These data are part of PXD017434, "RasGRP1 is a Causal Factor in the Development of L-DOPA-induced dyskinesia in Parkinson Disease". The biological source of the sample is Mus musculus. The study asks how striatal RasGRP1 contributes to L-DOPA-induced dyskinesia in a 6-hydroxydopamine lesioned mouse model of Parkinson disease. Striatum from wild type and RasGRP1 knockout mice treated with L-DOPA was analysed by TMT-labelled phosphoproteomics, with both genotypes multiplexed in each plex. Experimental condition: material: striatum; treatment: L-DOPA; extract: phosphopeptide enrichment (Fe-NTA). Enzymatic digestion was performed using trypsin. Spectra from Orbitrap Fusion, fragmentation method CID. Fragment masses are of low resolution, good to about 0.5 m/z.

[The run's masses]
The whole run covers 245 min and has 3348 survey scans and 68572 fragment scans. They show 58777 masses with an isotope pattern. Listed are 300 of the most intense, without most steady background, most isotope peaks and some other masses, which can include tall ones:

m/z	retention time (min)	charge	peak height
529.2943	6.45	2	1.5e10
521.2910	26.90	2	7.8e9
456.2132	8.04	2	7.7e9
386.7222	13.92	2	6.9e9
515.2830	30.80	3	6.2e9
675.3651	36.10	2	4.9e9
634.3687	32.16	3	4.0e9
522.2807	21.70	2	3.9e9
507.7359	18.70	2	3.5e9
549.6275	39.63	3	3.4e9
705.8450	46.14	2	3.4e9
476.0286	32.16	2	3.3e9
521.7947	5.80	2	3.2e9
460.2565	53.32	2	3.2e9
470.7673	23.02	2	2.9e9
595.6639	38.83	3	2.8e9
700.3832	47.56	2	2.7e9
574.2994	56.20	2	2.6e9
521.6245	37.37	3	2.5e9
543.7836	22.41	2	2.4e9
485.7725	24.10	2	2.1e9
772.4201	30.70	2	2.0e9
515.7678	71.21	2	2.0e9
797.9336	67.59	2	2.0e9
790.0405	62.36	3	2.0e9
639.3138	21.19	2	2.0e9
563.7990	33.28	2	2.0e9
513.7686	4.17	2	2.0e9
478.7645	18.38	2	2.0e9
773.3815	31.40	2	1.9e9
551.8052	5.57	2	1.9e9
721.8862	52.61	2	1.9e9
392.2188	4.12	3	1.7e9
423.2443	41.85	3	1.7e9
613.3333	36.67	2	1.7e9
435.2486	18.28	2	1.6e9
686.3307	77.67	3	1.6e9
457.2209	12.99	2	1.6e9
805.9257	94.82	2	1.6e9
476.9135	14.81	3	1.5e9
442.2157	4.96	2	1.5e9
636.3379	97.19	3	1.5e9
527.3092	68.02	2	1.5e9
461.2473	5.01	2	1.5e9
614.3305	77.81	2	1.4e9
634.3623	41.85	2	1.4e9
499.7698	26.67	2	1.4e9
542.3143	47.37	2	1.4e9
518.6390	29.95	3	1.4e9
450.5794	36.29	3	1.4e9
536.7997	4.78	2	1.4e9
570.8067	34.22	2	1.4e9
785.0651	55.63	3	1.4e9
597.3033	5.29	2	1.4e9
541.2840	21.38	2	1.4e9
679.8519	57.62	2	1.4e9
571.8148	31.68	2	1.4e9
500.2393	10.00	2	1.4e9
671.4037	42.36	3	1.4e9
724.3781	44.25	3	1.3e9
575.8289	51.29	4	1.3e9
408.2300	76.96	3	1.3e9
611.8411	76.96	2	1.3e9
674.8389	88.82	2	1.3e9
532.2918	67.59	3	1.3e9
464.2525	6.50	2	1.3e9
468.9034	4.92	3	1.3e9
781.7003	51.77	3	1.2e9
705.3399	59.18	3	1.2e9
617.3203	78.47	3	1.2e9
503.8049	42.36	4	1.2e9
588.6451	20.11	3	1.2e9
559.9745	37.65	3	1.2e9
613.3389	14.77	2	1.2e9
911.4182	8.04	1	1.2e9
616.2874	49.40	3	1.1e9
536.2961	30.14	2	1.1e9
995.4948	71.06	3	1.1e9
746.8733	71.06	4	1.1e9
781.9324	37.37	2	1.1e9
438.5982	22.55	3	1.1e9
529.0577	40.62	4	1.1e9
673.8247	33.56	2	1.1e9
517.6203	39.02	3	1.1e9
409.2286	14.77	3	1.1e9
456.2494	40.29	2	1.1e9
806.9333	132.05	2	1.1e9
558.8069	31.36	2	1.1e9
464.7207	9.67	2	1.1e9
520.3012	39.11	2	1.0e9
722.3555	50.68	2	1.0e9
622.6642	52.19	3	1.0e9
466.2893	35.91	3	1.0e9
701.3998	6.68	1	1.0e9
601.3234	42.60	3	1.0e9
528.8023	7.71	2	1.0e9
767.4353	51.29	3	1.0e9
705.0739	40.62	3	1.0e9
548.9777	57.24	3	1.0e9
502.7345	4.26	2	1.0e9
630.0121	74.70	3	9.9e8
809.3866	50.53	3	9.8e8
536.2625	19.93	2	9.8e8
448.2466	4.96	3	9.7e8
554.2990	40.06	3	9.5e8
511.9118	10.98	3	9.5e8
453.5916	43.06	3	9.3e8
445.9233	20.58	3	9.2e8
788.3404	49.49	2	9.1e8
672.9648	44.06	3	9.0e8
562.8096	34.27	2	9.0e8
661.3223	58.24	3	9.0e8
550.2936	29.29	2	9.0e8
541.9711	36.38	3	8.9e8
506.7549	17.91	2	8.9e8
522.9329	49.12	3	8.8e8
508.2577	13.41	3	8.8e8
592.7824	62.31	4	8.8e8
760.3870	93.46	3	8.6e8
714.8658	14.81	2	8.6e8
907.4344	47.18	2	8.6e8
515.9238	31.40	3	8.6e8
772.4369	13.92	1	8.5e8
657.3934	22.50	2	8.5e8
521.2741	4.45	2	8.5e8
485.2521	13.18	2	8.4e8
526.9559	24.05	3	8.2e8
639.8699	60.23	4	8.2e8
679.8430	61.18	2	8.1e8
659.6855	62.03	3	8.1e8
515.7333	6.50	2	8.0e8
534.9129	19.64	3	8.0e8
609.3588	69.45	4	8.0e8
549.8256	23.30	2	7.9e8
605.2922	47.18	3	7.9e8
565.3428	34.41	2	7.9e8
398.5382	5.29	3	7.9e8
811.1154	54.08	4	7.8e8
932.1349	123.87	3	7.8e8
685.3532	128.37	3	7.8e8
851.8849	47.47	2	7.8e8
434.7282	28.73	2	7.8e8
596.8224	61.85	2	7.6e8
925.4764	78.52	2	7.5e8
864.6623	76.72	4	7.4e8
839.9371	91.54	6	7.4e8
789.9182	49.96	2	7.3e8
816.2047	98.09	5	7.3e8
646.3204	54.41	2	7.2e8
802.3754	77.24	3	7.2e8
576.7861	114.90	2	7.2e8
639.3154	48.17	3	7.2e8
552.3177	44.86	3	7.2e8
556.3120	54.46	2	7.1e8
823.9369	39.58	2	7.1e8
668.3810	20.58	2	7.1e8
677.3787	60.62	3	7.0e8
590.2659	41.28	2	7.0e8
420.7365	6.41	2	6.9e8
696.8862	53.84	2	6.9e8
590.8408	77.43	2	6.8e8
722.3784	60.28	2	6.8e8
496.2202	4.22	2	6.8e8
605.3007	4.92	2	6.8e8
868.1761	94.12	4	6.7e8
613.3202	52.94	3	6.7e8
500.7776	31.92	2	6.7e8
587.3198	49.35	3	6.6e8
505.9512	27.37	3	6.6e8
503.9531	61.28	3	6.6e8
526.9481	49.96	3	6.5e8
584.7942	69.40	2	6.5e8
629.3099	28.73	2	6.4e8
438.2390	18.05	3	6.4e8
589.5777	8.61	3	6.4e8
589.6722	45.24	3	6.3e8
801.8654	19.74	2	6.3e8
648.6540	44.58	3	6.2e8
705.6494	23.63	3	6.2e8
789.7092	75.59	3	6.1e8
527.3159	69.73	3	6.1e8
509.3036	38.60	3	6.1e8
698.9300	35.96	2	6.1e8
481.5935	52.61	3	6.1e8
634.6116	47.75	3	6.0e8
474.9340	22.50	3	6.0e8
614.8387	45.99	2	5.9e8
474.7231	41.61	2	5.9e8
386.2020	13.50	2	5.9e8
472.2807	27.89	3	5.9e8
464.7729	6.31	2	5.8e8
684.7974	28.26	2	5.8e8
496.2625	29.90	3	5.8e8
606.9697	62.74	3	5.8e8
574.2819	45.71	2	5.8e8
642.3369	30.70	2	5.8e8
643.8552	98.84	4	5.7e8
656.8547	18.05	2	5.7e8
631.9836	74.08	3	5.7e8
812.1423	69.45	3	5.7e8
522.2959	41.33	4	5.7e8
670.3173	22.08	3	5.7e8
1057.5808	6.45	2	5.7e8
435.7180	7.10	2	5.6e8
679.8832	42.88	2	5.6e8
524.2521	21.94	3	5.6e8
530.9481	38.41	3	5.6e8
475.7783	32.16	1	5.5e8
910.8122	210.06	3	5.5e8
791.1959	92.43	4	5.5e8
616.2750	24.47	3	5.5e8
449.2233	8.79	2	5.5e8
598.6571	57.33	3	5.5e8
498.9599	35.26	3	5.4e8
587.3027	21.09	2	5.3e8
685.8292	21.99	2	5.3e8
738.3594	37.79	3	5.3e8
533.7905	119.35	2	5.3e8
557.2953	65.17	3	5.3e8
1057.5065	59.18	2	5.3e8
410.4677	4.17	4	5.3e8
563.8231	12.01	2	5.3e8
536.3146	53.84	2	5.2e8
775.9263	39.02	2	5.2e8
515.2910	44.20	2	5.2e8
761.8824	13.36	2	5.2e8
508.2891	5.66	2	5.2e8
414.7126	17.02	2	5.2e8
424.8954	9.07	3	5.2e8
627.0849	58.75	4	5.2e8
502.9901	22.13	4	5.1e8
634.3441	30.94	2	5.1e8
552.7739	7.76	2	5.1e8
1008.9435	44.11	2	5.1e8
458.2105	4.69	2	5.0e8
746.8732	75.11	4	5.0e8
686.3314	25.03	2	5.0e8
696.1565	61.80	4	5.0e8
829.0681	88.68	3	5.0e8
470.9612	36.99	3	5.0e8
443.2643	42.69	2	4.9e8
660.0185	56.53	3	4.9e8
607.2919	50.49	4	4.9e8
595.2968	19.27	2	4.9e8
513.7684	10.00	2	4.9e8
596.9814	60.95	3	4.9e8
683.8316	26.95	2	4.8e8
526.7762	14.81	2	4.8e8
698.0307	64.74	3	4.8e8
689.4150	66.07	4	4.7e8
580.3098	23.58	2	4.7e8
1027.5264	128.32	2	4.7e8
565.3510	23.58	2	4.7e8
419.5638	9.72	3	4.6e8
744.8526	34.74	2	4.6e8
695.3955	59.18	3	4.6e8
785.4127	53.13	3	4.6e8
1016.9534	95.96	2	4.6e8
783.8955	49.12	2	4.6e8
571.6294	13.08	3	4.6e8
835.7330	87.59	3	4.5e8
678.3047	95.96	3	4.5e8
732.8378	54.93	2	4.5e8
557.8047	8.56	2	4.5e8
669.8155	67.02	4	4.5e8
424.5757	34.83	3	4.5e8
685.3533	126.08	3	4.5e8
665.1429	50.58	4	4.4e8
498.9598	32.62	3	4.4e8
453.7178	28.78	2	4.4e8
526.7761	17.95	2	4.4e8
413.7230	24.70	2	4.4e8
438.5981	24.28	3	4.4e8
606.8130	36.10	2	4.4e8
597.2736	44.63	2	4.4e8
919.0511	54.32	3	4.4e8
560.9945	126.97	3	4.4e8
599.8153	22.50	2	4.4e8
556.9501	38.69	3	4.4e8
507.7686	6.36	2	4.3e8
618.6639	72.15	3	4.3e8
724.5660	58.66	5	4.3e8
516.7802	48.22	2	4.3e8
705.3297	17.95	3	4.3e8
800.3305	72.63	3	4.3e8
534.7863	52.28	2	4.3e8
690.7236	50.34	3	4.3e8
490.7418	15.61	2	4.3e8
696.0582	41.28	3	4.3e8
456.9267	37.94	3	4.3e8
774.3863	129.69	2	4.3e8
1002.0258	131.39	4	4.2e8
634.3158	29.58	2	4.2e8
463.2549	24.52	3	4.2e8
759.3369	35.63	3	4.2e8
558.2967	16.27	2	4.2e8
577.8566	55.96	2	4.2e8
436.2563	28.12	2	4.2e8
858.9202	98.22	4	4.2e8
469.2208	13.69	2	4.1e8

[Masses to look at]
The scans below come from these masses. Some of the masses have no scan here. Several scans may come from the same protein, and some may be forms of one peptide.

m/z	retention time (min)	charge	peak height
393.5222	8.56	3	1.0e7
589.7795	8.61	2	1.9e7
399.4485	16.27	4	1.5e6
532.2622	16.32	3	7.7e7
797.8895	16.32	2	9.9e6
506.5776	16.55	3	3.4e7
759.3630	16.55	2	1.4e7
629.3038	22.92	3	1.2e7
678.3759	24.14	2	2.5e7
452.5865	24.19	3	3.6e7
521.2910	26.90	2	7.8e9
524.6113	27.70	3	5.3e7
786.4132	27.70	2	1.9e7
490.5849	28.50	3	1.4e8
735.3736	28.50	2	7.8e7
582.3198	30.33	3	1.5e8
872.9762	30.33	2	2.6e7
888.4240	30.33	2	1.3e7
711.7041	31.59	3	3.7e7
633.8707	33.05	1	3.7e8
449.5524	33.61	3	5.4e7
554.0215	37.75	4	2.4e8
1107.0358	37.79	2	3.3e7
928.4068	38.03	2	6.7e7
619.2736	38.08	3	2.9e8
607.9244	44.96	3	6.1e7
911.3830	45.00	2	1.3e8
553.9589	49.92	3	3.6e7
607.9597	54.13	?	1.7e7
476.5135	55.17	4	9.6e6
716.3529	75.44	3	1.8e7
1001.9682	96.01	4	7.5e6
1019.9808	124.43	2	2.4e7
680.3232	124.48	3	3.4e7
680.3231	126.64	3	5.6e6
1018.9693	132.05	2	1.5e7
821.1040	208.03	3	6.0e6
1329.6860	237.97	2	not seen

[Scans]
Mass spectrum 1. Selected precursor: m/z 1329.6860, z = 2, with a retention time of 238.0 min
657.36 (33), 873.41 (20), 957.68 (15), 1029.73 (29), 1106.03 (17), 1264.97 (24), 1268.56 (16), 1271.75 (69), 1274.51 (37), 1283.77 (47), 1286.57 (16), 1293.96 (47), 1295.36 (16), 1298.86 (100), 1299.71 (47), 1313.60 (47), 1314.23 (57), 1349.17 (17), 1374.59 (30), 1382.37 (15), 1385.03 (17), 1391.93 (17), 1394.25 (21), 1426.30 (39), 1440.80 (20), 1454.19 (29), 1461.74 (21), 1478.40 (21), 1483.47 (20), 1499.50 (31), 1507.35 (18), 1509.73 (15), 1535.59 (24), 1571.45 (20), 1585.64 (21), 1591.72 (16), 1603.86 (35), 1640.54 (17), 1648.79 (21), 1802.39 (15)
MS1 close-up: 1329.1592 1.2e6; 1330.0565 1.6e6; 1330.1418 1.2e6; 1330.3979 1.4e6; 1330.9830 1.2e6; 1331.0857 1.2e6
Top hit: [TMT6plex]-FLSEVFAQLTDEATDDDK[TMT6plex]R 0.50; else something else 0.50
Source protein: Serine/threonine-protein phosphatase 4 regulatory subunit 3B (Ppp4r3b, Q922R5), if the peptide is right
Peak identities: 1293.96: y9, 1264.97: b9

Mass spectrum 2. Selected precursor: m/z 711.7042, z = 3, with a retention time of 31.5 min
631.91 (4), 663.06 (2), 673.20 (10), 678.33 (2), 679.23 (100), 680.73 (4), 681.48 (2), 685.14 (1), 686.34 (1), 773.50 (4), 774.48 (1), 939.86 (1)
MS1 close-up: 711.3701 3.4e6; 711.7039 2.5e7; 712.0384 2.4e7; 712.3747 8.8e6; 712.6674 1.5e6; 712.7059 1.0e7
Top hit: [TMT6plex]-K[TMT6plex]ADSRSES[Phospho]PTC[Carbamidomethyl]K[TMT6plex] 0.35; else [TMT6plex]-K[TMT6plex]ADSRSESPT[Phospho]C[Carbamidomethyl]K[TMT6plex] 0.10; else [TMT6plex]-K[TMT6plex]ADSRS[Phospho]ESPTC[Carbamidomethyl]K[TMT6plex] 0.10; else [TMT6plex]-K[TMT6plex]ADS[Phospho]RSESPTC[Carbamidomethyl]K[TMT6plex] 0.05; else something else 0.40
Source protein: FXYD domain-containing ion transport regulator 7 (Fxyd7, P59648), if the peptide is right
Peak identities for the leading candidate: 680.73: y9++, 773.50: b3, 631.91: y9-H3PO4++, 679.23: precursor-H3PO4+++, 774.48: b3 isotope

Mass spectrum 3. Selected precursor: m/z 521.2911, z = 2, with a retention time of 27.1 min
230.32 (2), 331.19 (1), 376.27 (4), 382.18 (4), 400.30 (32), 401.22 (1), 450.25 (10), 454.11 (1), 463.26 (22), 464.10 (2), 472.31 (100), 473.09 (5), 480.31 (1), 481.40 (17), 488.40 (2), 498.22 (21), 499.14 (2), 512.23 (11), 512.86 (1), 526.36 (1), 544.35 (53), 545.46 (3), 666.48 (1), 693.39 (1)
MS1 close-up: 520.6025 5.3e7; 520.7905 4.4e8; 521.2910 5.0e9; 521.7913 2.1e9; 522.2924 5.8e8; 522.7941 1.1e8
Top hit: no peptide assigned

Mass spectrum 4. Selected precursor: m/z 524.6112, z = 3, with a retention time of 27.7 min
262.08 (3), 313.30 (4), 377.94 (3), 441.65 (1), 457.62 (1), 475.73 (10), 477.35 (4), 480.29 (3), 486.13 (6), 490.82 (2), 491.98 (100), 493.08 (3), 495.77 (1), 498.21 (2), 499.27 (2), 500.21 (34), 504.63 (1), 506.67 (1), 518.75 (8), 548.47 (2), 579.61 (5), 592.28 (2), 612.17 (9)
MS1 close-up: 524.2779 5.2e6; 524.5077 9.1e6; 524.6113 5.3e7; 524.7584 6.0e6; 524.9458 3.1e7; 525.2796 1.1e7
Top hit: [TMT6plex]-RAVS[Phospho]EQDTK[TMT6plex] 0.99
Source protein: Tyrosine 3-monooxygenase (Th, P24529)
Peak identities: 477.35: y2, 490.82: b6++, 548.47: b7++, 313.30: b4-H3PO4++, 377.94: b5-H3PO4++, 500.21: y6-H2O++ or y6-NH3++, 491.98: precursor-H3PO4+++, 518.75: precursor-H2O+++

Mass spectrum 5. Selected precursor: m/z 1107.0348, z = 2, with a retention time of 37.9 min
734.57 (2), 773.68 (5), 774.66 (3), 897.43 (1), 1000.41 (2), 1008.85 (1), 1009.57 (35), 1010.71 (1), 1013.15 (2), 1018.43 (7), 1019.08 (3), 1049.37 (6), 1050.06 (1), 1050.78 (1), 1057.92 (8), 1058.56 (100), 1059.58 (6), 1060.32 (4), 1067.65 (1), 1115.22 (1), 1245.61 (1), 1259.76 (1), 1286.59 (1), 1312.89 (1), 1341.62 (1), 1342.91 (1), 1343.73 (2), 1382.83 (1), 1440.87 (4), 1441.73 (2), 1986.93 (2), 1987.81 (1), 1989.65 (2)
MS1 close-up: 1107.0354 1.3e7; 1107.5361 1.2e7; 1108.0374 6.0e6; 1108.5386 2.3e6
Top hit: [TMT6plex]-K[TMT6plex]ADS[Phospho]RSES[Phospho]PTC[Carbamidomethyl]K[TMT6plex] 0.55; else [TMT6plex]-K[TMT6plex]ADSRS[Phospho]ES[Phospho]PTC[Carbamidomethyl]K[TMT6plex] 0.20; else [TMT6plex]-K[TMT6plex]ADS[Phospho]RS[Phospho]ESPTC[Carbamidomethyl]K[TMT6plex] 0.05; else something else 0.20
Source protein: FXYD domain-containing ion transport regulator 7 (Fxyd7, P59648)
Peak identities for the leading candidate: 734.57: y4, 1440.87: y9, 773.68: b3, 1312.89: b7, 1342.91: y9-H3PO4, 1057.92: precursor-H3PO4++, 774.66: b3 isotope, 1441.73: y9 isotope

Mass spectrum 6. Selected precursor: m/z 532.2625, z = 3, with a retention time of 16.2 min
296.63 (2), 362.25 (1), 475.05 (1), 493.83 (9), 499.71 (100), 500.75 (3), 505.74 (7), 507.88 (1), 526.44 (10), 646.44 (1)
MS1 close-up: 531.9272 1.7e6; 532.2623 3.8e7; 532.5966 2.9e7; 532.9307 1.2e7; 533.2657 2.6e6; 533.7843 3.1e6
Top hit: [TMT6plex]-RHS[Phospho]MQTEQIR 0.90
Source protein: Ankyrin repeat domain 34A (Ankrd34a, B2RW11)
Peak identities: 646.44: y5, 296.63: b3-H3PO4++, 499.71: precursor-H3PO4+++

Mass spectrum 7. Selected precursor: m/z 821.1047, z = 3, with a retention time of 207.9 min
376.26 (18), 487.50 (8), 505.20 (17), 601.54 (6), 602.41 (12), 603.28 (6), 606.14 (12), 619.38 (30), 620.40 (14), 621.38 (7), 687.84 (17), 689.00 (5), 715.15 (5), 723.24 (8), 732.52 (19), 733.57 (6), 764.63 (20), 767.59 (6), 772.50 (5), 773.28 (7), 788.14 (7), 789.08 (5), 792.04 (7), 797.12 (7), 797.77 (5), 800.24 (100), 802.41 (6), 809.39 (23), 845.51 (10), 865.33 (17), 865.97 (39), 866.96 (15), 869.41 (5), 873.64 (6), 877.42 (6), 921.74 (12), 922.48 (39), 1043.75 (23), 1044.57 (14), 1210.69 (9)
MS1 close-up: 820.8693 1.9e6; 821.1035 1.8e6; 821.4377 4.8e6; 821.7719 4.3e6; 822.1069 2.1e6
Top hit: [TMT6plex]-TIS[Phospho]AQDTLAYATALLNEK[TMT6plex] 0.40; else [TMT6plex]-TISAQDT[Phospho]LAYATALLNEK[TMT6plex] 0.30; else [TMT6plex]-TISAQDTLAY[Phospho]ATALLNEK[TMT6plex] 0.10; else [TMT6plex]-T[Phospho]ISAQDTLAYATALLNEK[TMT6plex] 0.05; else something else 0.15
Source protein: Ubiquitin carboxyl-terminal hydrolase 24 (Usp24, B1AY13)
Peak identities for the leading candidate: 376.26: y1, 505.20: y2, 619.38: y3, 732.52: y4, 845.51: y5, 1210.69: b9, 606.14: b9++, 773.28: b12++, 809.39: b13++, 865.33: b14++, 921.74: b15++, 1043.75: b17++, 602.41: y3-NH3, 764.63: b12-H2O++, 800.24: b13-H2O++, 603.28: y3-NH3 isotope, 620.40: y3 isotope, 733.57: y4 isotope

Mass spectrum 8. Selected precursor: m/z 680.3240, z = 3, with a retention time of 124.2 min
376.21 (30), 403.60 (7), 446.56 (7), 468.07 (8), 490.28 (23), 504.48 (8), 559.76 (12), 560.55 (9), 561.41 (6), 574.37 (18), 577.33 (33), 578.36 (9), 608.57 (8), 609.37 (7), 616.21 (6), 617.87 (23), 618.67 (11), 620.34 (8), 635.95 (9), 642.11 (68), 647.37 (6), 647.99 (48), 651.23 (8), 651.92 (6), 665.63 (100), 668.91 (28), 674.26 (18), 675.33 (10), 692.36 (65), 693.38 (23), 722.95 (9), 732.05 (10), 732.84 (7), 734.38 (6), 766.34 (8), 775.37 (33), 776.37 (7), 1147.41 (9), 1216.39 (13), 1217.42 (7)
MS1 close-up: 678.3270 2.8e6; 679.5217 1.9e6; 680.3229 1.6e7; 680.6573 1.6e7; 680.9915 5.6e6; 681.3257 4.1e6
Top hit: [TMT6plex]-GGLYNS[Phospho]MDSLDSNK[TMT6plex] 0.90; else [TMT6plex]-GGLY[Phospho]NSMDSLDSNK[TMT6plex] 0.05
Source protein: Disks large-associated protein 2 (Dlgap2, Q8BJ42)
Peak identities for the leading candidate: 376.21: y1, 490.28: y2, 577.33: y3, 692.36: y4, 504.48: y7++, 620.34: b4, 734.38: b5, 1147.41: b8, 574.37: b8++, 617.87: b9++, 732.05: b11++, 775.37: b12++, 1216.39: b9-H2O, 722.95: b11-H2O++, 766.34: b12-H2O++, 647.99: precursor-H3PO4+++, 578.36: y3 isotope, 693.38: y4 isotope

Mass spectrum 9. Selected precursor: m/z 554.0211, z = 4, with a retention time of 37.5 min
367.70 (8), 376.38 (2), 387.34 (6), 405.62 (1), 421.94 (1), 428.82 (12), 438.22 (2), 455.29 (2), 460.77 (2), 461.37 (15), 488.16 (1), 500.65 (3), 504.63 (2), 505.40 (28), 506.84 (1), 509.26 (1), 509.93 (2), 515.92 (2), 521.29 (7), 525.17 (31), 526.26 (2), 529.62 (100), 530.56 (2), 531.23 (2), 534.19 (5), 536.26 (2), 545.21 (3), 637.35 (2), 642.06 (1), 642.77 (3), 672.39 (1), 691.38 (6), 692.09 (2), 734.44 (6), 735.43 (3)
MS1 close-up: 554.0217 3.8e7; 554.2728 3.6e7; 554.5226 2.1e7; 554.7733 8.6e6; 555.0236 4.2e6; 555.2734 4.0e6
Top hit: [TMT6plex]-K[TMT6plex]ADS[Phospho]RSES[Phospho]PTC[Carbamidomethyl]K[TMT6plex] 0.45; else [TMT6plex]-K[TMT6plex]ADSRS[Phospho]ES[Phospho]PTC[Carbamidomethyl]K[TMT6plex] 0.40; else [TMT6plex]-K[TMT6plex]ADS[Phospho]RS[Phospho]ESPTC[Carbamidomethyl]K[TMT6plex] 0.10
Source protein: FXYD domain-containing ion transport regulator 7 (Fxyd7, P59648)
Peak identities for the leading candidate: 536.26: y2, 734.44: y4, 367.70: y4++, 387.34: b3++, 691.38: b8-H3PO4++, 461.37: b8-H3PO4+++, 529.62: precursor-H3PO4++++, 735.43: y4 isotope

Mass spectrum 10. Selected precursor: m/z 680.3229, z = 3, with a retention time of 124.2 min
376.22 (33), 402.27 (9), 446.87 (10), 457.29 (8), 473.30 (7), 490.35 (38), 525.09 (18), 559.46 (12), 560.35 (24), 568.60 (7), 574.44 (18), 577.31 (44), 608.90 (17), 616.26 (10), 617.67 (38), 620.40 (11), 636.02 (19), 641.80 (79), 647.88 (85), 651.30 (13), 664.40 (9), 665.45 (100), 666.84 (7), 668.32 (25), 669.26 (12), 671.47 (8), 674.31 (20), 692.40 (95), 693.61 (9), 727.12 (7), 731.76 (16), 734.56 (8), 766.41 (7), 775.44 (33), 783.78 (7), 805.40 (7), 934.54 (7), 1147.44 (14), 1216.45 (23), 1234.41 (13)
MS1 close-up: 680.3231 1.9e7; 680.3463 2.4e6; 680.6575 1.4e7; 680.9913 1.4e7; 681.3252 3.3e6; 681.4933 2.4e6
Same precursor as scan 8 and at about the same time. Recurring here: that scan's b8++, b9++, b11++, b12++, y1, y2, y3 and y4.
Top hit: [TMT6plex]-GGLYNS[Phospho]MDSLDSNK[TMT6plex] 0.99
Source protein: Disks large-associated protein 2 (Dlgap2, Q8BJ42)
Peak identities: 376.22: y1, 490.35: y2, 577.31: y3, 692.40: y4, 805.40: y5, 446.87: y6++, 457.29: b3, 620.40: b4, 1147.44: b8, 574.44: b8++, 1234.41: b9, 617.67: b9++, 731.76: b11++, 775.44: b12++, 473.30: y2-NH3, 560.35: y3-NH3, 934.54: b7-H3PO4, 525.09: b8-H3PO4++, 1216.45: b9-H2O, 568.60: b9-H3PO4++, 608.90: b9-H2O++, 665.45: b10-H2O++, 766.41: b12-H2O++, 647.88: precursor-H3PO4+++

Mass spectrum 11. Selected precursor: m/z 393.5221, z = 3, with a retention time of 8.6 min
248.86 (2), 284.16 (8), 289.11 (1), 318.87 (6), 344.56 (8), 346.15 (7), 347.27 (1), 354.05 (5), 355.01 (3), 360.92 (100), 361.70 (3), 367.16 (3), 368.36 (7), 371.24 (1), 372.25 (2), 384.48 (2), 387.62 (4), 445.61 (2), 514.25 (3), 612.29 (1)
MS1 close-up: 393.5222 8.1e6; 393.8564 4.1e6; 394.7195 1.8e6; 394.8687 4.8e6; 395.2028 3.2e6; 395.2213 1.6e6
Top hit: [TMT6plex]-HEAS[Phospho]VGGGR 0.99
Source protein: Myeloid leukemia factor 2 (Mlf2, Q99KX1)
Peak identities: 289.11: y3, 346.15: y4, 612.29: y6, 367.16: b1, 248.86: b2++, 284.16: b3++, 445.61: b6++, 514.25: y6-H3PO4, 318.87: b4-H3PO4++, 368.36: b5-H3PO4++, 360.92: precursor-H3PO4+++

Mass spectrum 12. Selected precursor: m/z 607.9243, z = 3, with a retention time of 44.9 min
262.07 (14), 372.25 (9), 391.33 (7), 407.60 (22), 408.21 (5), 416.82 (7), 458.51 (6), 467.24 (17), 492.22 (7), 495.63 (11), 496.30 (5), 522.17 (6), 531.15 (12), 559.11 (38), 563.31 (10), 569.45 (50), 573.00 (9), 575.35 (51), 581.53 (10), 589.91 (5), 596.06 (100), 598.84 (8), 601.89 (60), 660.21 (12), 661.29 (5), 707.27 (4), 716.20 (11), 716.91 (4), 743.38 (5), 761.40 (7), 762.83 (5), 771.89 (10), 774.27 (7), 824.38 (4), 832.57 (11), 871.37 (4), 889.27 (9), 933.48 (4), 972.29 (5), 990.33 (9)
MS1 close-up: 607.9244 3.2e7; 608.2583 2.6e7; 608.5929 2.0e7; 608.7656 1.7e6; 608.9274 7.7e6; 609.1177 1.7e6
Top hit: [TMT6plex]-SDVETATDS[Phospho]DTESR 0.95; else [TMT6plex]-SDVETATDSDT[Phospho]ESR 0.05
Source protein: Disks large-associated protein 2 (Dlgap2, Q8BJ42)
Peak identities for the leading candidate: 262.07: y2, 391.33: y3, 492.22: y4, 774.27: y6, 889.27: y7, 990.33: y8, 495.63: y8++, 581.53: y10++, 660.21: b4, 761.40: b5, 832.57: b6, 933.48: b7, 467.24: b7++, 716.20: b11++, 824.38: b13++, 871.37: y7-H2O, 972.29: y8-H2O, 522.17: y9-H2O++, 743.38: b5-H2O, 559.11: b9-H3PO4++, 707.27: b11-H2O++, 771.89: b12-H2O++, 531.15: y9++ or b3, 575.35: precursor-H3PO4+++, 601.89: precursor-H2O+++, 661.29: b4 isotope

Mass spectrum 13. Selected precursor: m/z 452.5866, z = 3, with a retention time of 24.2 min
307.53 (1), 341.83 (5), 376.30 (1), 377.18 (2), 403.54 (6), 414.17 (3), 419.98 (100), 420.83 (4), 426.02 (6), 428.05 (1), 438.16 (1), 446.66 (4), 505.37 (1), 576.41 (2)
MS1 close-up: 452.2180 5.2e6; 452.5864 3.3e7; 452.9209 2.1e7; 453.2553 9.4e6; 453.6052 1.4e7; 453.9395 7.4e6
Top hit: [TMT6plex]-RVQS[Phospho]AEK[TMT6plex] 0.99
Source protein: Microtubule-associated serine/threonine-protein kinase 1 (Mast1, Q9R1L5) (or a close relative)
Peak identities: 576.41: y3, 341.83: b4-H3PO4++, 377.18: b5-H3PO4++, 419.98: precursor-H3PO4+++

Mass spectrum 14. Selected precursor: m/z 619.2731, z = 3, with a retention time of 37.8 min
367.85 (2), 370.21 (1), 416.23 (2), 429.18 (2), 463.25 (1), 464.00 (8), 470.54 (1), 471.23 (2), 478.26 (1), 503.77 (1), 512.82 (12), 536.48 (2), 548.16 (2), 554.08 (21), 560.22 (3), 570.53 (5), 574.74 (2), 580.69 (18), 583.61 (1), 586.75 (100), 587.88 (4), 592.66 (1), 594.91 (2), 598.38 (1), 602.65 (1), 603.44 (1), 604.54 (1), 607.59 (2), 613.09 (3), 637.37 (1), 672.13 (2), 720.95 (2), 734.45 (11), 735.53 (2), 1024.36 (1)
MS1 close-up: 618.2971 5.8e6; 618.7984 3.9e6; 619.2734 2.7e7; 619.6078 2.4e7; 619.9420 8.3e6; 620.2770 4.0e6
Top hit: [TMT6plex]-ADS[Phospho]RSES[Phospho]PTC[Carbamidomethyl]K[TMT6plex] 0.75; else [TMT6plex]-ADSRS[Phospho]ES[Phospho]PTC[Carbamidomethyl]K[TMT6plex] 0.25
Source protein: FXYD domain-containing ion transport regulator 7 (Fxyd7, P59648)
Peak identities for the leading candidate: 734.45: y4, 416.23: b2, 429.18: b6-H3PO4++, 512.82: b7-H3PO4++, 586.75: precursor-H3PO4+++, 735.53: y4 isotope

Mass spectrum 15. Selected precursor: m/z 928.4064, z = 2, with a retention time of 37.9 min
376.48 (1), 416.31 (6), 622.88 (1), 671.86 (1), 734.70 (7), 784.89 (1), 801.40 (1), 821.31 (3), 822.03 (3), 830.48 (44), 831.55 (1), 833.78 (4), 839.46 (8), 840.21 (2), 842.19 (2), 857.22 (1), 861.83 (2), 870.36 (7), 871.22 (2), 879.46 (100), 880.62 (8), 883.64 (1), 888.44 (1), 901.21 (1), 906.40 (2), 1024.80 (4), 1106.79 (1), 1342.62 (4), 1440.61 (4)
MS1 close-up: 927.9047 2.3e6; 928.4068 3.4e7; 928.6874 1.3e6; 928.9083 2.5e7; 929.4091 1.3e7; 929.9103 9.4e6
Top hit: [TMT6plex]-ADSRS[Phospho]ES[Phospho]PTC[Carbamidomethyl]K[TMT6plex] 0.40; else [TMT6plex]-ADS[Phospho]RSES[Phospho]PTC[Carbamidomethyl]K[TMT6plex] 0.40; else [TMT6plex]-ADS[Phospho]RS[Phospho]ESPTC[Carbamidomethyl]K[TMT6plex] 0.05
Source protein: FXYD domain-containing ion transport regulator 7 (Fxyd7, P59648)
Peak identities for the leading candidate: 376.48: y1, 734.70: y4, 1440.61: y9, 416.31: b2, 1342.62: y9-H3PO4, 1024.80: b7-H3PO4, 879.46: precursor-H3PO4++

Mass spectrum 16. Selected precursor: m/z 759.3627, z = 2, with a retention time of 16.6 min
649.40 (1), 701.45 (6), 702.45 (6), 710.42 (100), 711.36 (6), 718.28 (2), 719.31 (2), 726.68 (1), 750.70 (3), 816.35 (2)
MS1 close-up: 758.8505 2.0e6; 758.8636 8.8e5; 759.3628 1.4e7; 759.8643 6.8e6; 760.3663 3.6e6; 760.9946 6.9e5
Top hit: [TMT6plex]-K[TMT6plex]DS[Phospho]C[Carbamidomethyl]NAER 0.90
Source protein: Rab-3A-interacting protein (Rab3ip, Q68EF0)
Peak identities: 816.35: y6, 702.45: b2, 718.28: y6-H3PO4, 710.42: precursor-H3PO4++

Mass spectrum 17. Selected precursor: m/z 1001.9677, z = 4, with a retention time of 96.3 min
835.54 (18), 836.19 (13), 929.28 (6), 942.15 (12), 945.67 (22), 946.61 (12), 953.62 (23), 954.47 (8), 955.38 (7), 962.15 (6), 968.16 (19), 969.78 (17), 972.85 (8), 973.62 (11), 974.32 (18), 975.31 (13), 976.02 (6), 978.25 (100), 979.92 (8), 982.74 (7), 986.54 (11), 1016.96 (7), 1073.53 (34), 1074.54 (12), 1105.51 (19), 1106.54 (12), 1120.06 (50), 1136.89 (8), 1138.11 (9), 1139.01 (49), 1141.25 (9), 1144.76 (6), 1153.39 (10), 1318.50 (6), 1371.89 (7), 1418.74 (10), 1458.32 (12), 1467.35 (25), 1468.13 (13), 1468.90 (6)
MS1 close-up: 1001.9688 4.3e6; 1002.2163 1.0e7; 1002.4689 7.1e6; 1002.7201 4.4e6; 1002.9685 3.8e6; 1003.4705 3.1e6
Top hit: [TMT6plex]-AGAEASEEVPQTSLSSARPGT[Phospho]PSDHQPQEATQFER 0.25; else [TMT6plex]-AGAEASEEVPQTSLS[Phospho]SARPGTPSDHQPQEATQFER 0.10; else [TMT6plex]-AGAEASEEVPQTS[Phospho]LSSARPGTPSDHQPQEATQFER 0.10; else [TMT6plex]-AGAEASEEVPQT[Phospho]SLSSARPGTPSDHQPQEATQFER 0.05; else something else 0.50
Source protein: GRB10-interacting GYF protein 2 (Gigyf2, Q6Y7W8), if the peptide is right
Peak identities for the leading candidate: 1105.51: y9, 835.54: y14++, 974.32: b8, 1073.53: b9, 1120.06: b21-H3PO4++, 975.31: b8 isotope, 1074.54: b9 isotope, 1106.54: y9 isotope

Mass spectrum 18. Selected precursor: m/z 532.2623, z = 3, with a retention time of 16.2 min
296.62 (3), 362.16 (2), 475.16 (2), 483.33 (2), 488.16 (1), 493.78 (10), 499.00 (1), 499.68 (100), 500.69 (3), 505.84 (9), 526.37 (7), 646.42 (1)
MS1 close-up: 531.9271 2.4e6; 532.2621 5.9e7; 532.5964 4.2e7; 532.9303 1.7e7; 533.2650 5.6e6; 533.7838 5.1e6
Top hit: [TMT6plex]-RHS[Phospho]MQTEQIR 0.90
Source protein: Ankyrin repeat domain 34A (Ankrd34a, B2RW11)
Peak identities: 646.42: y5, 296.62: b3-H3PO4++, 499.68: precursor-H3PO4+++

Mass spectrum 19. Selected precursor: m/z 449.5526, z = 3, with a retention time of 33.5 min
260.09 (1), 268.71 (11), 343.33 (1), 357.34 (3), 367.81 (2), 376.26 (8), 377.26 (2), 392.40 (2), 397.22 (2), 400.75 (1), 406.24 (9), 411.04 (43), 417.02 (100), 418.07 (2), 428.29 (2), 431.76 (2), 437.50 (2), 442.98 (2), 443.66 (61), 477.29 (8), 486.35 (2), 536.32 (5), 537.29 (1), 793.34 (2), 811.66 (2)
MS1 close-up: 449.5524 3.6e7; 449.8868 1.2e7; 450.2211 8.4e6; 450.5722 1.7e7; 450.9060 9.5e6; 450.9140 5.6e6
Top hit: [TMT6plex]-SES[Phospho]PTC[Carbamidomethyl]K[TMT6plex] 0.55; else [TMT6plex]-S[Phospho]ESPTC[Carbamidomethyl]K[TMT6plex] 0.45
Source protein: FXYD domain-containing ion transport regulator 7 (Fxyd7, P59648)
Peak identities for the leading candidate: 376.26: y1, 536.32: y2, 268.71: y2++, 406.24: b5++, 357.34: b5-H3PO4++, 437.50: b6-H3PO4++, 477.29: b6-H2O++, 417.02: precursor-H3PO4+++, 443.66: precursor-H2O+++, 377.26: y1 isotope, 537.29: y2 isotope

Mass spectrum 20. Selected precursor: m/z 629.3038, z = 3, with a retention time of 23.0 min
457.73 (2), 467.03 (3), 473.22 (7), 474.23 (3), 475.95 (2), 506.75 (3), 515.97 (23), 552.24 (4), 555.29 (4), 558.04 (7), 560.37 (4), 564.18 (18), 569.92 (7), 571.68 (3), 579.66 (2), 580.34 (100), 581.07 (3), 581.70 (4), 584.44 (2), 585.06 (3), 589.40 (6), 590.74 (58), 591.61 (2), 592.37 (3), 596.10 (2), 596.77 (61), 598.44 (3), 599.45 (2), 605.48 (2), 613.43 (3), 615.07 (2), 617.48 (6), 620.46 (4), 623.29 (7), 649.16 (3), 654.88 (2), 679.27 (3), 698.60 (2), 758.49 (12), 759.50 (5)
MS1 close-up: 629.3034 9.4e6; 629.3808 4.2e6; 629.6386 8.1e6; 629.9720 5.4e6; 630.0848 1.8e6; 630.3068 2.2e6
Top hit: [TMT6plex]-RHSS[Phospho]PSS[Phospho]PTSPK[TMT6plex] 0.65; else [TMT6plex]-RHS[Phospho]SPSS[Phospho]PTSPK[TMT6plex] 0.20; else [TMT6plex]-RHSS[Phospho]PS[Phospho]SPTSPK[TMT6plex] 0.05
Source protein: Cyclin-dependent kinase 14 (Cdk14, O35495)
Peak identities for the leading candidate: 560.37: y3, 758.49: y5, 515.97: b7-H3PO4++, 564.18: b8-H3PO4++, 596.77: precursor-H3PO4+++, 759.50: y5 isotope

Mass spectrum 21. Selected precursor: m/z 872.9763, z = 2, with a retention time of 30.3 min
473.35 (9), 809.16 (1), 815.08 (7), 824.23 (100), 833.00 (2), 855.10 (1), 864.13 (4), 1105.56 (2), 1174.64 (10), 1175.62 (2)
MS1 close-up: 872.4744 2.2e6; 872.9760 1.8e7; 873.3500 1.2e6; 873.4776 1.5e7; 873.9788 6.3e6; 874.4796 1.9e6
Top hit: [TMT6plex]-SSSAGK[TMT6plex]ES[Phospho]PK[TMT6plex] 0.60; else something else 0.40
Source protein: Cyclin-dependent kinase 14 (Cdk14, O35495), if the peptide is right
Peak identities: 473.35: y2, 1105.56: b7, 1174.64: b8-H3PO4, 824.23: precursor-H3PO4++, 864.13: precursor-H2O++, 1175.62: b8-H3PO4 isotope

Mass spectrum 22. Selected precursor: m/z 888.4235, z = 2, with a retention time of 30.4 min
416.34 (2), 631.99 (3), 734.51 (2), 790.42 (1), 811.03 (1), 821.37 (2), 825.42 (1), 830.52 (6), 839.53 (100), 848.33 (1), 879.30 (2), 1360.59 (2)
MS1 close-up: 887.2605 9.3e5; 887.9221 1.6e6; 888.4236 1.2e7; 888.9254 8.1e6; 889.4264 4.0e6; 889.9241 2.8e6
Top hit: [TMT6plex]-ADS[Phospho]RSESPTC[Carbamidomethyl]K[TMT6plex] 0.40; else [TMT6plex]-ADSRS[Phospho]ESPTC[Carbamidomethyl]K[TMT6plex] 0.40; else [TMT6plex]-ADSRSES[Phospho]PTC[Carbamidomethyl]K[TMT6plex] 0.05
Source protein: FXYD domain-containing ion transport regulator 7 (Fxyd7, P59648)
Peak identities for the leading candidate: 734.51: y4, 821.37: y5, 1360.59: y9, 416.34: b2, 631.99: y9-H3PO4++, 839.53: precursor-H3PO4++, 879.30: precursor-H2O++

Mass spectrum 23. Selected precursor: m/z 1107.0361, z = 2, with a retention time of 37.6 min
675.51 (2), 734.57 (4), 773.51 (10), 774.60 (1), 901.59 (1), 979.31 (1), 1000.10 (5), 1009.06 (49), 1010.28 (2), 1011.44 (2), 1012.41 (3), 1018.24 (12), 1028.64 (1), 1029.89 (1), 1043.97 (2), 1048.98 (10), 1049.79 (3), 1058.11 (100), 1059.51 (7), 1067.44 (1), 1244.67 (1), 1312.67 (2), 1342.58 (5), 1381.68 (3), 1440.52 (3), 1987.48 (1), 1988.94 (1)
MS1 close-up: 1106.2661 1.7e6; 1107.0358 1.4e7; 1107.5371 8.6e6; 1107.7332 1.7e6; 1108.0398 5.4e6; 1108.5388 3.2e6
Top hit: [TMT6plex]-K[TMT6plex]ADS[Phospho]RSES[Phospho]PTC[Carbamidomethyl]K[TMT6plex] 0.45; else [TMT6plex]-K[TMT6plex]ADSRS[Phospho]ES[Phospho]PTC[Carbamidomethyl]K[TMT6plex] 0.45
Source protein: FXYD domain-containing ion transport regulator 7 (Fxyd7, P59648)
Peak identities for the leading candidate: 734.57: y4, 1440.52: y9, 773.51: b3, 1312.67: b7, 1012.41: y6-H2O, 1342.58: y9-H3PO4, 1381.68: b8-H3PO4, 1058.11: precursor-H3PO4++, 774.60: b3 isotope

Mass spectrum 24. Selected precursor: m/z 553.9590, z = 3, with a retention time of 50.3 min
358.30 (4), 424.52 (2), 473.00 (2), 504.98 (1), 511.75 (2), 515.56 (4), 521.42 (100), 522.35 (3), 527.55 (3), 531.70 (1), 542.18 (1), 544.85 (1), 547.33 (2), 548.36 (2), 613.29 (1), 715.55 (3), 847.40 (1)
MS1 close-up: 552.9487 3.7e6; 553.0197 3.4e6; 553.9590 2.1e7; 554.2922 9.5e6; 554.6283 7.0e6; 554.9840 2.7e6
Top hit: [TMT6plex]-SNS[Phospho]LPHPAGGGK[TMT6plex] 0.50; else [TMT6plex]-S[Phospho]NSLPHPAGGGK[TMT6plex] 0.35
Source protein: Dystrophia myotonica WD repeat-containing protein (Dmwd, Q08274)
Peak identities for the leading candidate: 547.33: y4, 715.55: y6, 847.40: b6-H3PO4, 521.42: precursor-H3PO4+++

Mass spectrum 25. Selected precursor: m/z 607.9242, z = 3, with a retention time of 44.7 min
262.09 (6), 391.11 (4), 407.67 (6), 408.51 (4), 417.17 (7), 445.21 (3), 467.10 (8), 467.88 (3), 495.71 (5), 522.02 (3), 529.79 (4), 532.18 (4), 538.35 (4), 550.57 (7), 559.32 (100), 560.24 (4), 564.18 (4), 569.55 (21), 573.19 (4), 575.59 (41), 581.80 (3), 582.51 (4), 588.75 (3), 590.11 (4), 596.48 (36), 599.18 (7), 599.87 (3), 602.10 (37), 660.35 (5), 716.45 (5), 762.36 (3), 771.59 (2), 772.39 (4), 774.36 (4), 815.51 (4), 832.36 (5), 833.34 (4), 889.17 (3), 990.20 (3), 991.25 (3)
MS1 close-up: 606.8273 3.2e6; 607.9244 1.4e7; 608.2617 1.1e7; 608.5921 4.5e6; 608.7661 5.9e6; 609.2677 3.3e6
Same precursor as scan 12 and at about the same time. The peaks in common include that scan's b7++, y2, y3, y6, y7, y8, y8++ and y10++.
Top hit: [TMT6plex]-SDVETATDS[Phospho]DTESR 0.70; else [TMT6plex]-SDVETATDSDT[Phospho]ESR 0.20
Source protein: Disks large-associated protein 2 (Dlgap2, Q8BJ42)
Peak identities for the leading candidate: 262.09: y2, 391.11: y3, 774.36: y6, 889.17: y7, 445.21: y7++, 990.20: y8, 495.71: y8++, 581.80: y10++, 660.35: b4, 832.36: b6, 467.10: b7++, 559.32: b9-H3PO4++, 575.59: precursor-H3PO4+++, 602.10: precursor-H2O+++, 991.25: y8 isotope

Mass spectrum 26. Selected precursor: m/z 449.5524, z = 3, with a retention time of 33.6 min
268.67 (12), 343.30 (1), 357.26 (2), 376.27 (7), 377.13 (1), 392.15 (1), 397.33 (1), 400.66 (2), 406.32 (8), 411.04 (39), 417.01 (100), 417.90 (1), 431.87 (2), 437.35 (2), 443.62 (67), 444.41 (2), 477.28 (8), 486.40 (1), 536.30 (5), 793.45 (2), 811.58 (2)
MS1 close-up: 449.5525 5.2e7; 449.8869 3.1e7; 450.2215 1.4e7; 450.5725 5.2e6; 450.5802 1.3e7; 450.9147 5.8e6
Top hit: [TMT6plex]-SES[Phospho]PTC[Carbamidomethyl]K[TMT6plex] 0.55; else [TMT6plex]-S[Phospho]ESPTC[Carbamidomethyl]K[TMT6plex] 0.30; else something else 0.15
Source protein: FXYD domain-containing ion transport regulator 7 (Fxyd7, P59648)
Peak identities for the leading candidate: 376.27: y1, 536.30: y2, 268.67: y2++, 811.58: b5, 406.32: b5++, 357.26: b5-H3PO4++, 477.28: b6-H2O++, 417.01: precursor-H3PO4+++, 443.62: precursor-H2O+++, 377.13: y1 isotope

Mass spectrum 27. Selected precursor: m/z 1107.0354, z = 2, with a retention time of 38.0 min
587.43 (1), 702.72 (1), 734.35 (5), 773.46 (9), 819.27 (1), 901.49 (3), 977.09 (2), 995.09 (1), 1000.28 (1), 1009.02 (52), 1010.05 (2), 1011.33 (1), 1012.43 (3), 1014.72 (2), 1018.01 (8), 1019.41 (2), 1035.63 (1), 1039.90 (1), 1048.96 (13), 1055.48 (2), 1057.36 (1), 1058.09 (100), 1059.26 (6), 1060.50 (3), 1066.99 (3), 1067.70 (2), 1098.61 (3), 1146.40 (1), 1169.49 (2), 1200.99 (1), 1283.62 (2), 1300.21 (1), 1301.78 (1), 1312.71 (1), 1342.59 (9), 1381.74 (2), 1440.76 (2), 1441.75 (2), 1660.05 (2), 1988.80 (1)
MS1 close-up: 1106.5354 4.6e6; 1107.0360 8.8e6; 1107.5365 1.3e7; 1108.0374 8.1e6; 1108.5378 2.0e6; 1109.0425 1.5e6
Top hit: [TMT6plex]-K[TMT6plex]ADS[Phospho]RSES[Phospho]PTC[Carbamidomethyl]K[TMT6plex] 0.75; else [TMT6plex]-K[TMT6plex]ADSRS[Phospho]ES[Phospho]PTC[Carbamidomethyl]K[TMT6plex] 0.10; else something else 0.15
Source protein: FXYD domain-containing ion transport regulator 7 (Fxyd7, P59648)
Peak identities for the leading candidate: 734.35: y4, 901.49: y5, 1440.76: y9, 773.46: b3, 1312.71: b7, 1012.43: y6-H2O, 1019.41: y7-H3PO4, 1342.59: y9-H3PO4, 1381.74: b8-H3PO4, 1058.09: precursor-H3PO4++, 1441.75: y9 isotope

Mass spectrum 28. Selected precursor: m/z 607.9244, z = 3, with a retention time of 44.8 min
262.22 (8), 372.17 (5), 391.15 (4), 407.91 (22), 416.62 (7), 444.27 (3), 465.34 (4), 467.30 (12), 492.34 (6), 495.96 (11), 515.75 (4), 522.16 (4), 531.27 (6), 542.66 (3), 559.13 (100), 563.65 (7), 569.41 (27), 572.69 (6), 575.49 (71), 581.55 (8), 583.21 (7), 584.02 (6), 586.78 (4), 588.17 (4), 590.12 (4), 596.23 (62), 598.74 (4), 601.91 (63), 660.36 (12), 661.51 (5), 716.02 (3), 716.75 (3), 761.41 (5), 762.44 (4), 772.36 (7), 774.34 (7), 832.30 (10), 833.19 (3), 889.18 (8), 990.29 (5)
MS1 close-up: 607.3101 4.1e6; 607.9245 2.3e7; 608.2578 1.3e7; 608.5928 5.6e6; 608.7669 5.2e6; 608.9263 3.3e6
Same precursor as scan 12 and at about the same time. Recurring here: that scan's b7++, y2, y3, y4, y6, y7, y8 and y8++.
Top hit: [TMT6plex]-SDVETATDS[Phospho]DTESR 0.85; else [TMT6plex]-SDVETATDSDT[Phospho]ESR 0.10
Source protein: Disks large-associated protein 2 (Dlgap2, Q8BJ42)
Peak identities for the leading candidate: 262.22: y2, 391.15: y3, 492.34: y4, 774.34: y6, 889.18: y7, 990.29: y8, 495.96: y8++, 660.36: b4, 761.41: b5, 832.30: b6, 467.30: b7++, 407.91: b6-H2O++, 559.13: b9-H3PO4++, 575.49: precursor-H3PO4+++, 601.91: precursor-H2O+++, 661.51: b4 isotope, 833.19: b6 isotope

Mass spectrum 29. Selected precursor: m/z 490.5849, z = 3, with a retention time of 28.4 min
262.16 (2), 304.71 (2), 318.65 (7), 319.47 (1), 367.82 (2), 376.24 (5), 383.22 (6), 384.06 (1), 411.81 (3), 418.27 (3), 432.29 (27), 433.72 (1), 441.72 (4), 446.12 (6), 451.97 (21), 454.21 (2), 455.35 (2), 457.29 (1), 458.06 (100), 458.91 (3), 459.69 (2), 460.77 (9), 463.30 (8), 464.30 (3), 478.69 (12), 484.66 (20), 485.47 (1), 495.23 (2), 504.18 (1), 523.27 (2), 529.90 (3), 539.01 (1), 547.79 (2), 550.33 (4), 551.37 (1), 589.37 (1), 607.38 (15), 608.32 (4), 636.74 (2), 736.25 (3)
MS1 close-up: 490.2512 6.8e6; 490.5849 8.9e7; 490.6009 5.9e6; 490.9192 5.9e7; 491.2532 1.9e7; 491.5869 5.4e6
Top hit: [TMT6plex]-SHS[Phospho]LEGSSK[TMT6plex] 0.85; else [TMT6plex]-S[Phospho]HSLEGSSK[TMT6plex] 0.15
Source protein: Disks large-associated protein 2 (Dlgap2, Q8BJ42)
Peak identities for the leading candidate: 376.24: y1, 463.30: y2, 550.33: y3, 607.38: y4, 736.25: y5, 432.29: b5++, 460.77: b6++, 523.27: b3-H3PO4, 318.65: b4-H3PO4++, 383.22: b5-H3PO4++, 411.81: b6-H3PO4++, 451.97: b6-H2O++, 458.06: precursor-H3PO4+++, 484.66: precursor-H2O+++, 464.30: y2 isotope, 551.37: y3 isotope, 608.32: y4 isotope

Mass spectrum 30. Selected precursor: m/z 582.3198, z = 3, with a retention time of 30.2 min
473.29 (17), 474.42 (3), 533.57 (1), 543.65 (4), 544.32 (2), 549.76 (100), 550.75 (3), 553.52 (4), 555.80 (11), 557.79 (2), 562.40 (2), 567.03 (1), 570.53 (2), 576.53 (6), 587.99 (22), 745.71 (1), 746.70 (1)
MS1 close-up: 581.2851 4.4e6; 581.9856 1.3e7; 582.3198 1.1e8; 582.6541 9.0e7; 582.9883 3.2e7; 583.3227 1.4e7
Top hit: [TMT6plex]-SSSAGK[TMT6plex]ES[Phospho]PK[TMT6plex] 0.85; else something else 0.15
Source protein: Cyclin-dependent kinase 14 (Cdk14, O35495)
Peak identities: 473.29: y2, 553.52: b7++, 543.65: y6-H3PO4++, 587.99: b8-H3PO4++, 549.76: precursor-H3PO4+++, 576.53: precursor-H2O+++, 474.42: y2 isotope

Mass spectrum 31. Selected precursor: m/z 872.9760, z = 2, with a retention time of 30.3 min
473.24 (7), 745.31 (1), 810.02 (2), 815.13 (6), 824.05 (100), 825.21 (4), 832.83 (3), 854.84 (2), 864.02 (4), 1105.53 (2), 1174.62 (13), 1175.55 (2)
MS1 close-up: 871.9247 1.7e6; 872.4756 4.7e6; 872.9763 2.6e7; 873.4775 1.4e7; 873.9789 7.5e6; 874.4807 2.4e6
Top hit: [TMT6plex]-SSSAGK[TMT6plex]ES[Phospho]PK[TMT6plex] 0.60; else something else 0.40
Source protein: Cyclin-dependent kinase 14 (Cdk14, O35495), if the peptide is right
Peak identities: 1105.53: b7, 1174.62: b8-H3PO4, 824.05: precursor-H3PO4++, 864.02: precursor-H2O++, 1175.55: b8-H3PO4 isotope

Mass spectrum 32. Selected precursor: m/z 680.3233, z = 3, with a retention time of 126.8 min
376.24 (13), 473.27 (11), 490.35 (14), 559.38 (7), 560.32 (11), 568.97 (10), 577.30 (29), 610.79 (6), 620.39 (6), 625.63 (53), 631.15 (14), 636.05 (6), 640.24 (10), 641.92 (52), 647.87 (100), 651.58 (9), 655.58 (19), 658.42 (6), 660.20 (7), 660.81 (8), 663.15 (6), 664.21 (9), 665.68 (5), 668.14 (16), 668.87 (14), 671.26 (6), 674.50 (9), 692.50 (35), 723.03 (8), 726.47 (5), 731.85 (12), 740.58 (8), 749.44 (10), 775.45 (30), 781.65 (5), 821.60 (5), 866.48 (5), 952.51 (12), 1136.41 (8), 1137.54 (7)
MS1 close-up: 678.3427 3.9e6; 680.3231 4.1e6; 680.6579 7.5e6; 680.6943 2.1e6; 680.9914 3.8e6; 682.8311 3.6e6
Same precursor as scan 10, but 3 min later. A modification may sit on another residue here, which would move the fragments between the two sites. The peaks in common include that scan's b4, b11++, b12++, y1, y2, y3 and y4.
Top hit: [TMT6plex]-GGLYNSMDS[Phospho]LDSNK[TMT6plex] 0.65; else [TMT6plex]-GGLYNS[Phospho]MDSLDSNK[TMT6plex] 0.30
Source protein: Disks large-associated protein 2 (Dlgap2, Q8BJ42)
Peak identities for the leading candidate: 376.24: y1, 490.35: y2, 577.30: y3, 692.50: y4, 620.39: b4, 821.60: b6, 952.51: b7, 731.85: b11++, 775.45: b12++, 473.27: y2-NH3, 559.38: y3-H2O, 560.32: y3-NH3, 1136.41: b9-H3PO4, 568.97: b9-H3PO4++, 625.63: b10-H3PO4++, 723.03: b11-H2O++, 726.47: b12-H3PO4++, 647.87: precursor-H3PO4+++

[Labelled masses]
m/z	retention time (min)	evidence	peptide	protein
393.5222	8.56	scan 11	[TMT6plex]-HEAS[Phospho]VGGGR	Mlf2
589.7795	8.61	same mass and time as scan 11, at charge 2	[TMT6plex]-HEAS[Phospho]VGGGR	Mlf2
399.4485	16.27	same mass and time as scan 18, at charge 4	[TMT6plex]-RHS[Phospho]MQTEQIR	Ankrd34a
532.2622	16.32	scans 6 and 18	[TMT6plex]-RHS[Phospho]MQTEQIR	Ankrd34a
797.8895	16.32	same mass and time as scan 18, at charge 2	[TMT6plex]-RHS[Phospho]MQTEQIR	Ankrd34a
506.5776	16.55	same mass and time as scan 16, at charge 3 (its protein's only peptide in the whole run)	[TMT6plex]-K[TMT6plex]DS[Phospho]C[Carbamidomethyl]NAER	Rab3ip (rests on one peptide)
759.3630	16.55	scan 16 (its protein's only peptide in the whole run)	[TMT6plex]-K[TMT6plex]DS[Phospho]C[Carbamidomethyl]NAER	Rab3ip (rests on one peptide)
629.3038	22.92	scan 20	[TMT6plex]-RHSS[Phospho]PSS[Phospho]PTSPK[TMT6plex] (site uncertain)	Cdk14
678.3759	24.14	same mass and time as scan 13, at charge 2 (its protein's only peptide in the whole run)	[TMT6plex]-RVQS[Phospho]AEK[TMT6plex]	Mast1 (or a close relative) (rests on one peptide)
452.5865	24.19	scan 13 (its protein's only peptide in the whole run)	[TMT6plex]-RVQS[Phospho]AEK[TMT6plex]	Mast1 (or a close relative) (rests on one peptide)
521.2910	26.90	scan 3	not assigned	-
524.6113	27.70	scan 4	[TMT6plex]-RAVS[Phospho]EQDTK[TMT6plex]	Th
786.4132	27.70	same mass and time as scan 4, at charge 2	[TMT6plex]-RAVS[Phospho]EQDTK[TMT6plex]	Th
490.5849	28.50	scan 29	[TMT6plex]-SHS[Phospho]LEGSSK[TMT6plex] (site uncertain)	Dlgap2
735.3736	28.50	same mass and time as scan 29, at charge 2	[TMT6plex]-SHS[Phospho]LEGSSK[TMT6plex] (site uncertain)	Dlgap2
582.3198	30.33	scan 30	[TMT6plex]-SSSAGK[TMT6plex]ES[Phospho]PK[TMT6plex]	Cdk14
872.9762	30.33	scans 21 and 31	[TMT6plex]-SSSAGK[TMT6plex]ES[Phospho]PK[TMT6plex] (uncertain)	Cdk14, if the peptide is right
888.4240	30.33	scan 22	[TMT6plex]-ADS[Phospho]RSESPTC[Carbamidomethyl]K[TMT6plex] (site uncertain)	Fxyd7
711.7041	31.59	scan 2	[TMT6plex]-K[TMT6plex]ADSRSES[Phospho]PTC[Carbamidomethyl]K[TMT6plex] (only a guess)	Fxyd7, if the peptide is right
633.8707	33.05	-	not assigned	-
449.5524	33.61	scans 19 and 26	[TMT6plex]-SES[Phospho]PTC[Carbamidomethyl]K[TMT6plex] (site uncertain)	Fxyd7
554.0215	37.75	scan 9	[TMT6plex]-K[TMT6plex]ADS[Phospho]RSES[Phospho]PTC[Carbamidomethyl]K[TMT6plex] (site uncertain)	Fxyd7
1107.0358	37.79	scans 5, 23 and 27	[TMT6plex]-K[TMT6plex]ADS[Phospho]RSES[Phospho]PTC[Carbamidomethyl]K[TMT6plex] (site uncertain)	Fxyd7
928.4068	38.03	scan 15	[TMT6plex]-ADSRS[Phospho]ES[Phospho]PTC[Carbamidomethyl]K[TMT6plex] (site uncertain)	Fxyd7
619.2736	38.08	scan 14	[TMT6plex]-ADS[Phospho]RSES[Phospho]PTC[Carbamidomethyl]K[TMT6plex] (site uncertain)	Fxyd7
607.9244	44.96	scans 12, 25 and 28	[TMT6plex]-SDVETATDS[Phospho]DTESR (site uncertain)	Dlgap2
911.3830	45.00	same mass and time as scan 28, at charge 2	[TMT6plex]-SDVETATDS[Phospho]DTESR (site uncertain)	Dlgap2
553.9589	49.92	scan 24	[TMT6plex]-SNS[Phospho]LPHPAGGGK[TMT6plex] (site uncertain)	Dmwd
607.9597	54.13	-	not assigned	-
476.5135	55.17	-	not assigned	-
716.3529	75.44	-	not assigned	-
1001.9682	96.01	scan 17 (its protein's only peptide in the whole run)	[TMT6plex]-AGAEASEEVPQTSLSSARPGT[Phospho]PSDHQPQEATQFER (only a guess)	Gigyf2, if the peptide is right (rests on one peptide)
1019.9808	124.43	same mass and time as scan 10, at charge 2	[TMT6plex]-GGLYNS[Phospho]MDSLDSNK[TMT6plex]	Dlgap2
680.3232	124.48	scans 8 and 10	[TMT6plex]-GGLYNS[Phospho]MDSLDSNK[TMT6plex]	Dlgap2
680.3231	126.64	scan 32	[TMT6plex]-GGLYNSMDS[Phospho]LDSNK[TMT6plex] (site uncertain)	Dlgap2
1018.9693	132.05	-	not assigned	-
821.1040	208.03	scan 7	[TMT6plex]-TIS[Phospho]AQDTLAYATALLNEK[TMT6plex] (site uncertain)	Usp24
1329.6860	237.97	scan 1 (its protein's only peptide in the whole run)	[TMT6plex]-FLSEVFAQLTDEATDDDK[TMT6plex]R (uncertain)	Ppp4r3b, if the peptide is right (rests on one peptide)

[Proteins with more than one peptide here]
- Scans 5, 9, 14, 15, 19, 22, 23, 26 and 27: 3 peptides of FXYD domain-containing ion transport regulator 7 (Fxyd7, P59648). These scans cover residues 53-64 of its 80 residues. Scan 2 may belong here too.
- Scans 8, 10, 12, 25, 28, 29 and 32: 3 peptides of Disks large-associated protein 2 (Dlgap2, Q8BJ42). These scans cover residues 246-254, 662-675 and 737-750 of its 1059 residues.
- Scans 20 and 30: 2 peptides of Cyclin-dependent kinase 14 (Cdk14, O35495). These scans cover residues 105-114 and 117-128 of its 469 residues. Scans 21 and 31 may belong here too.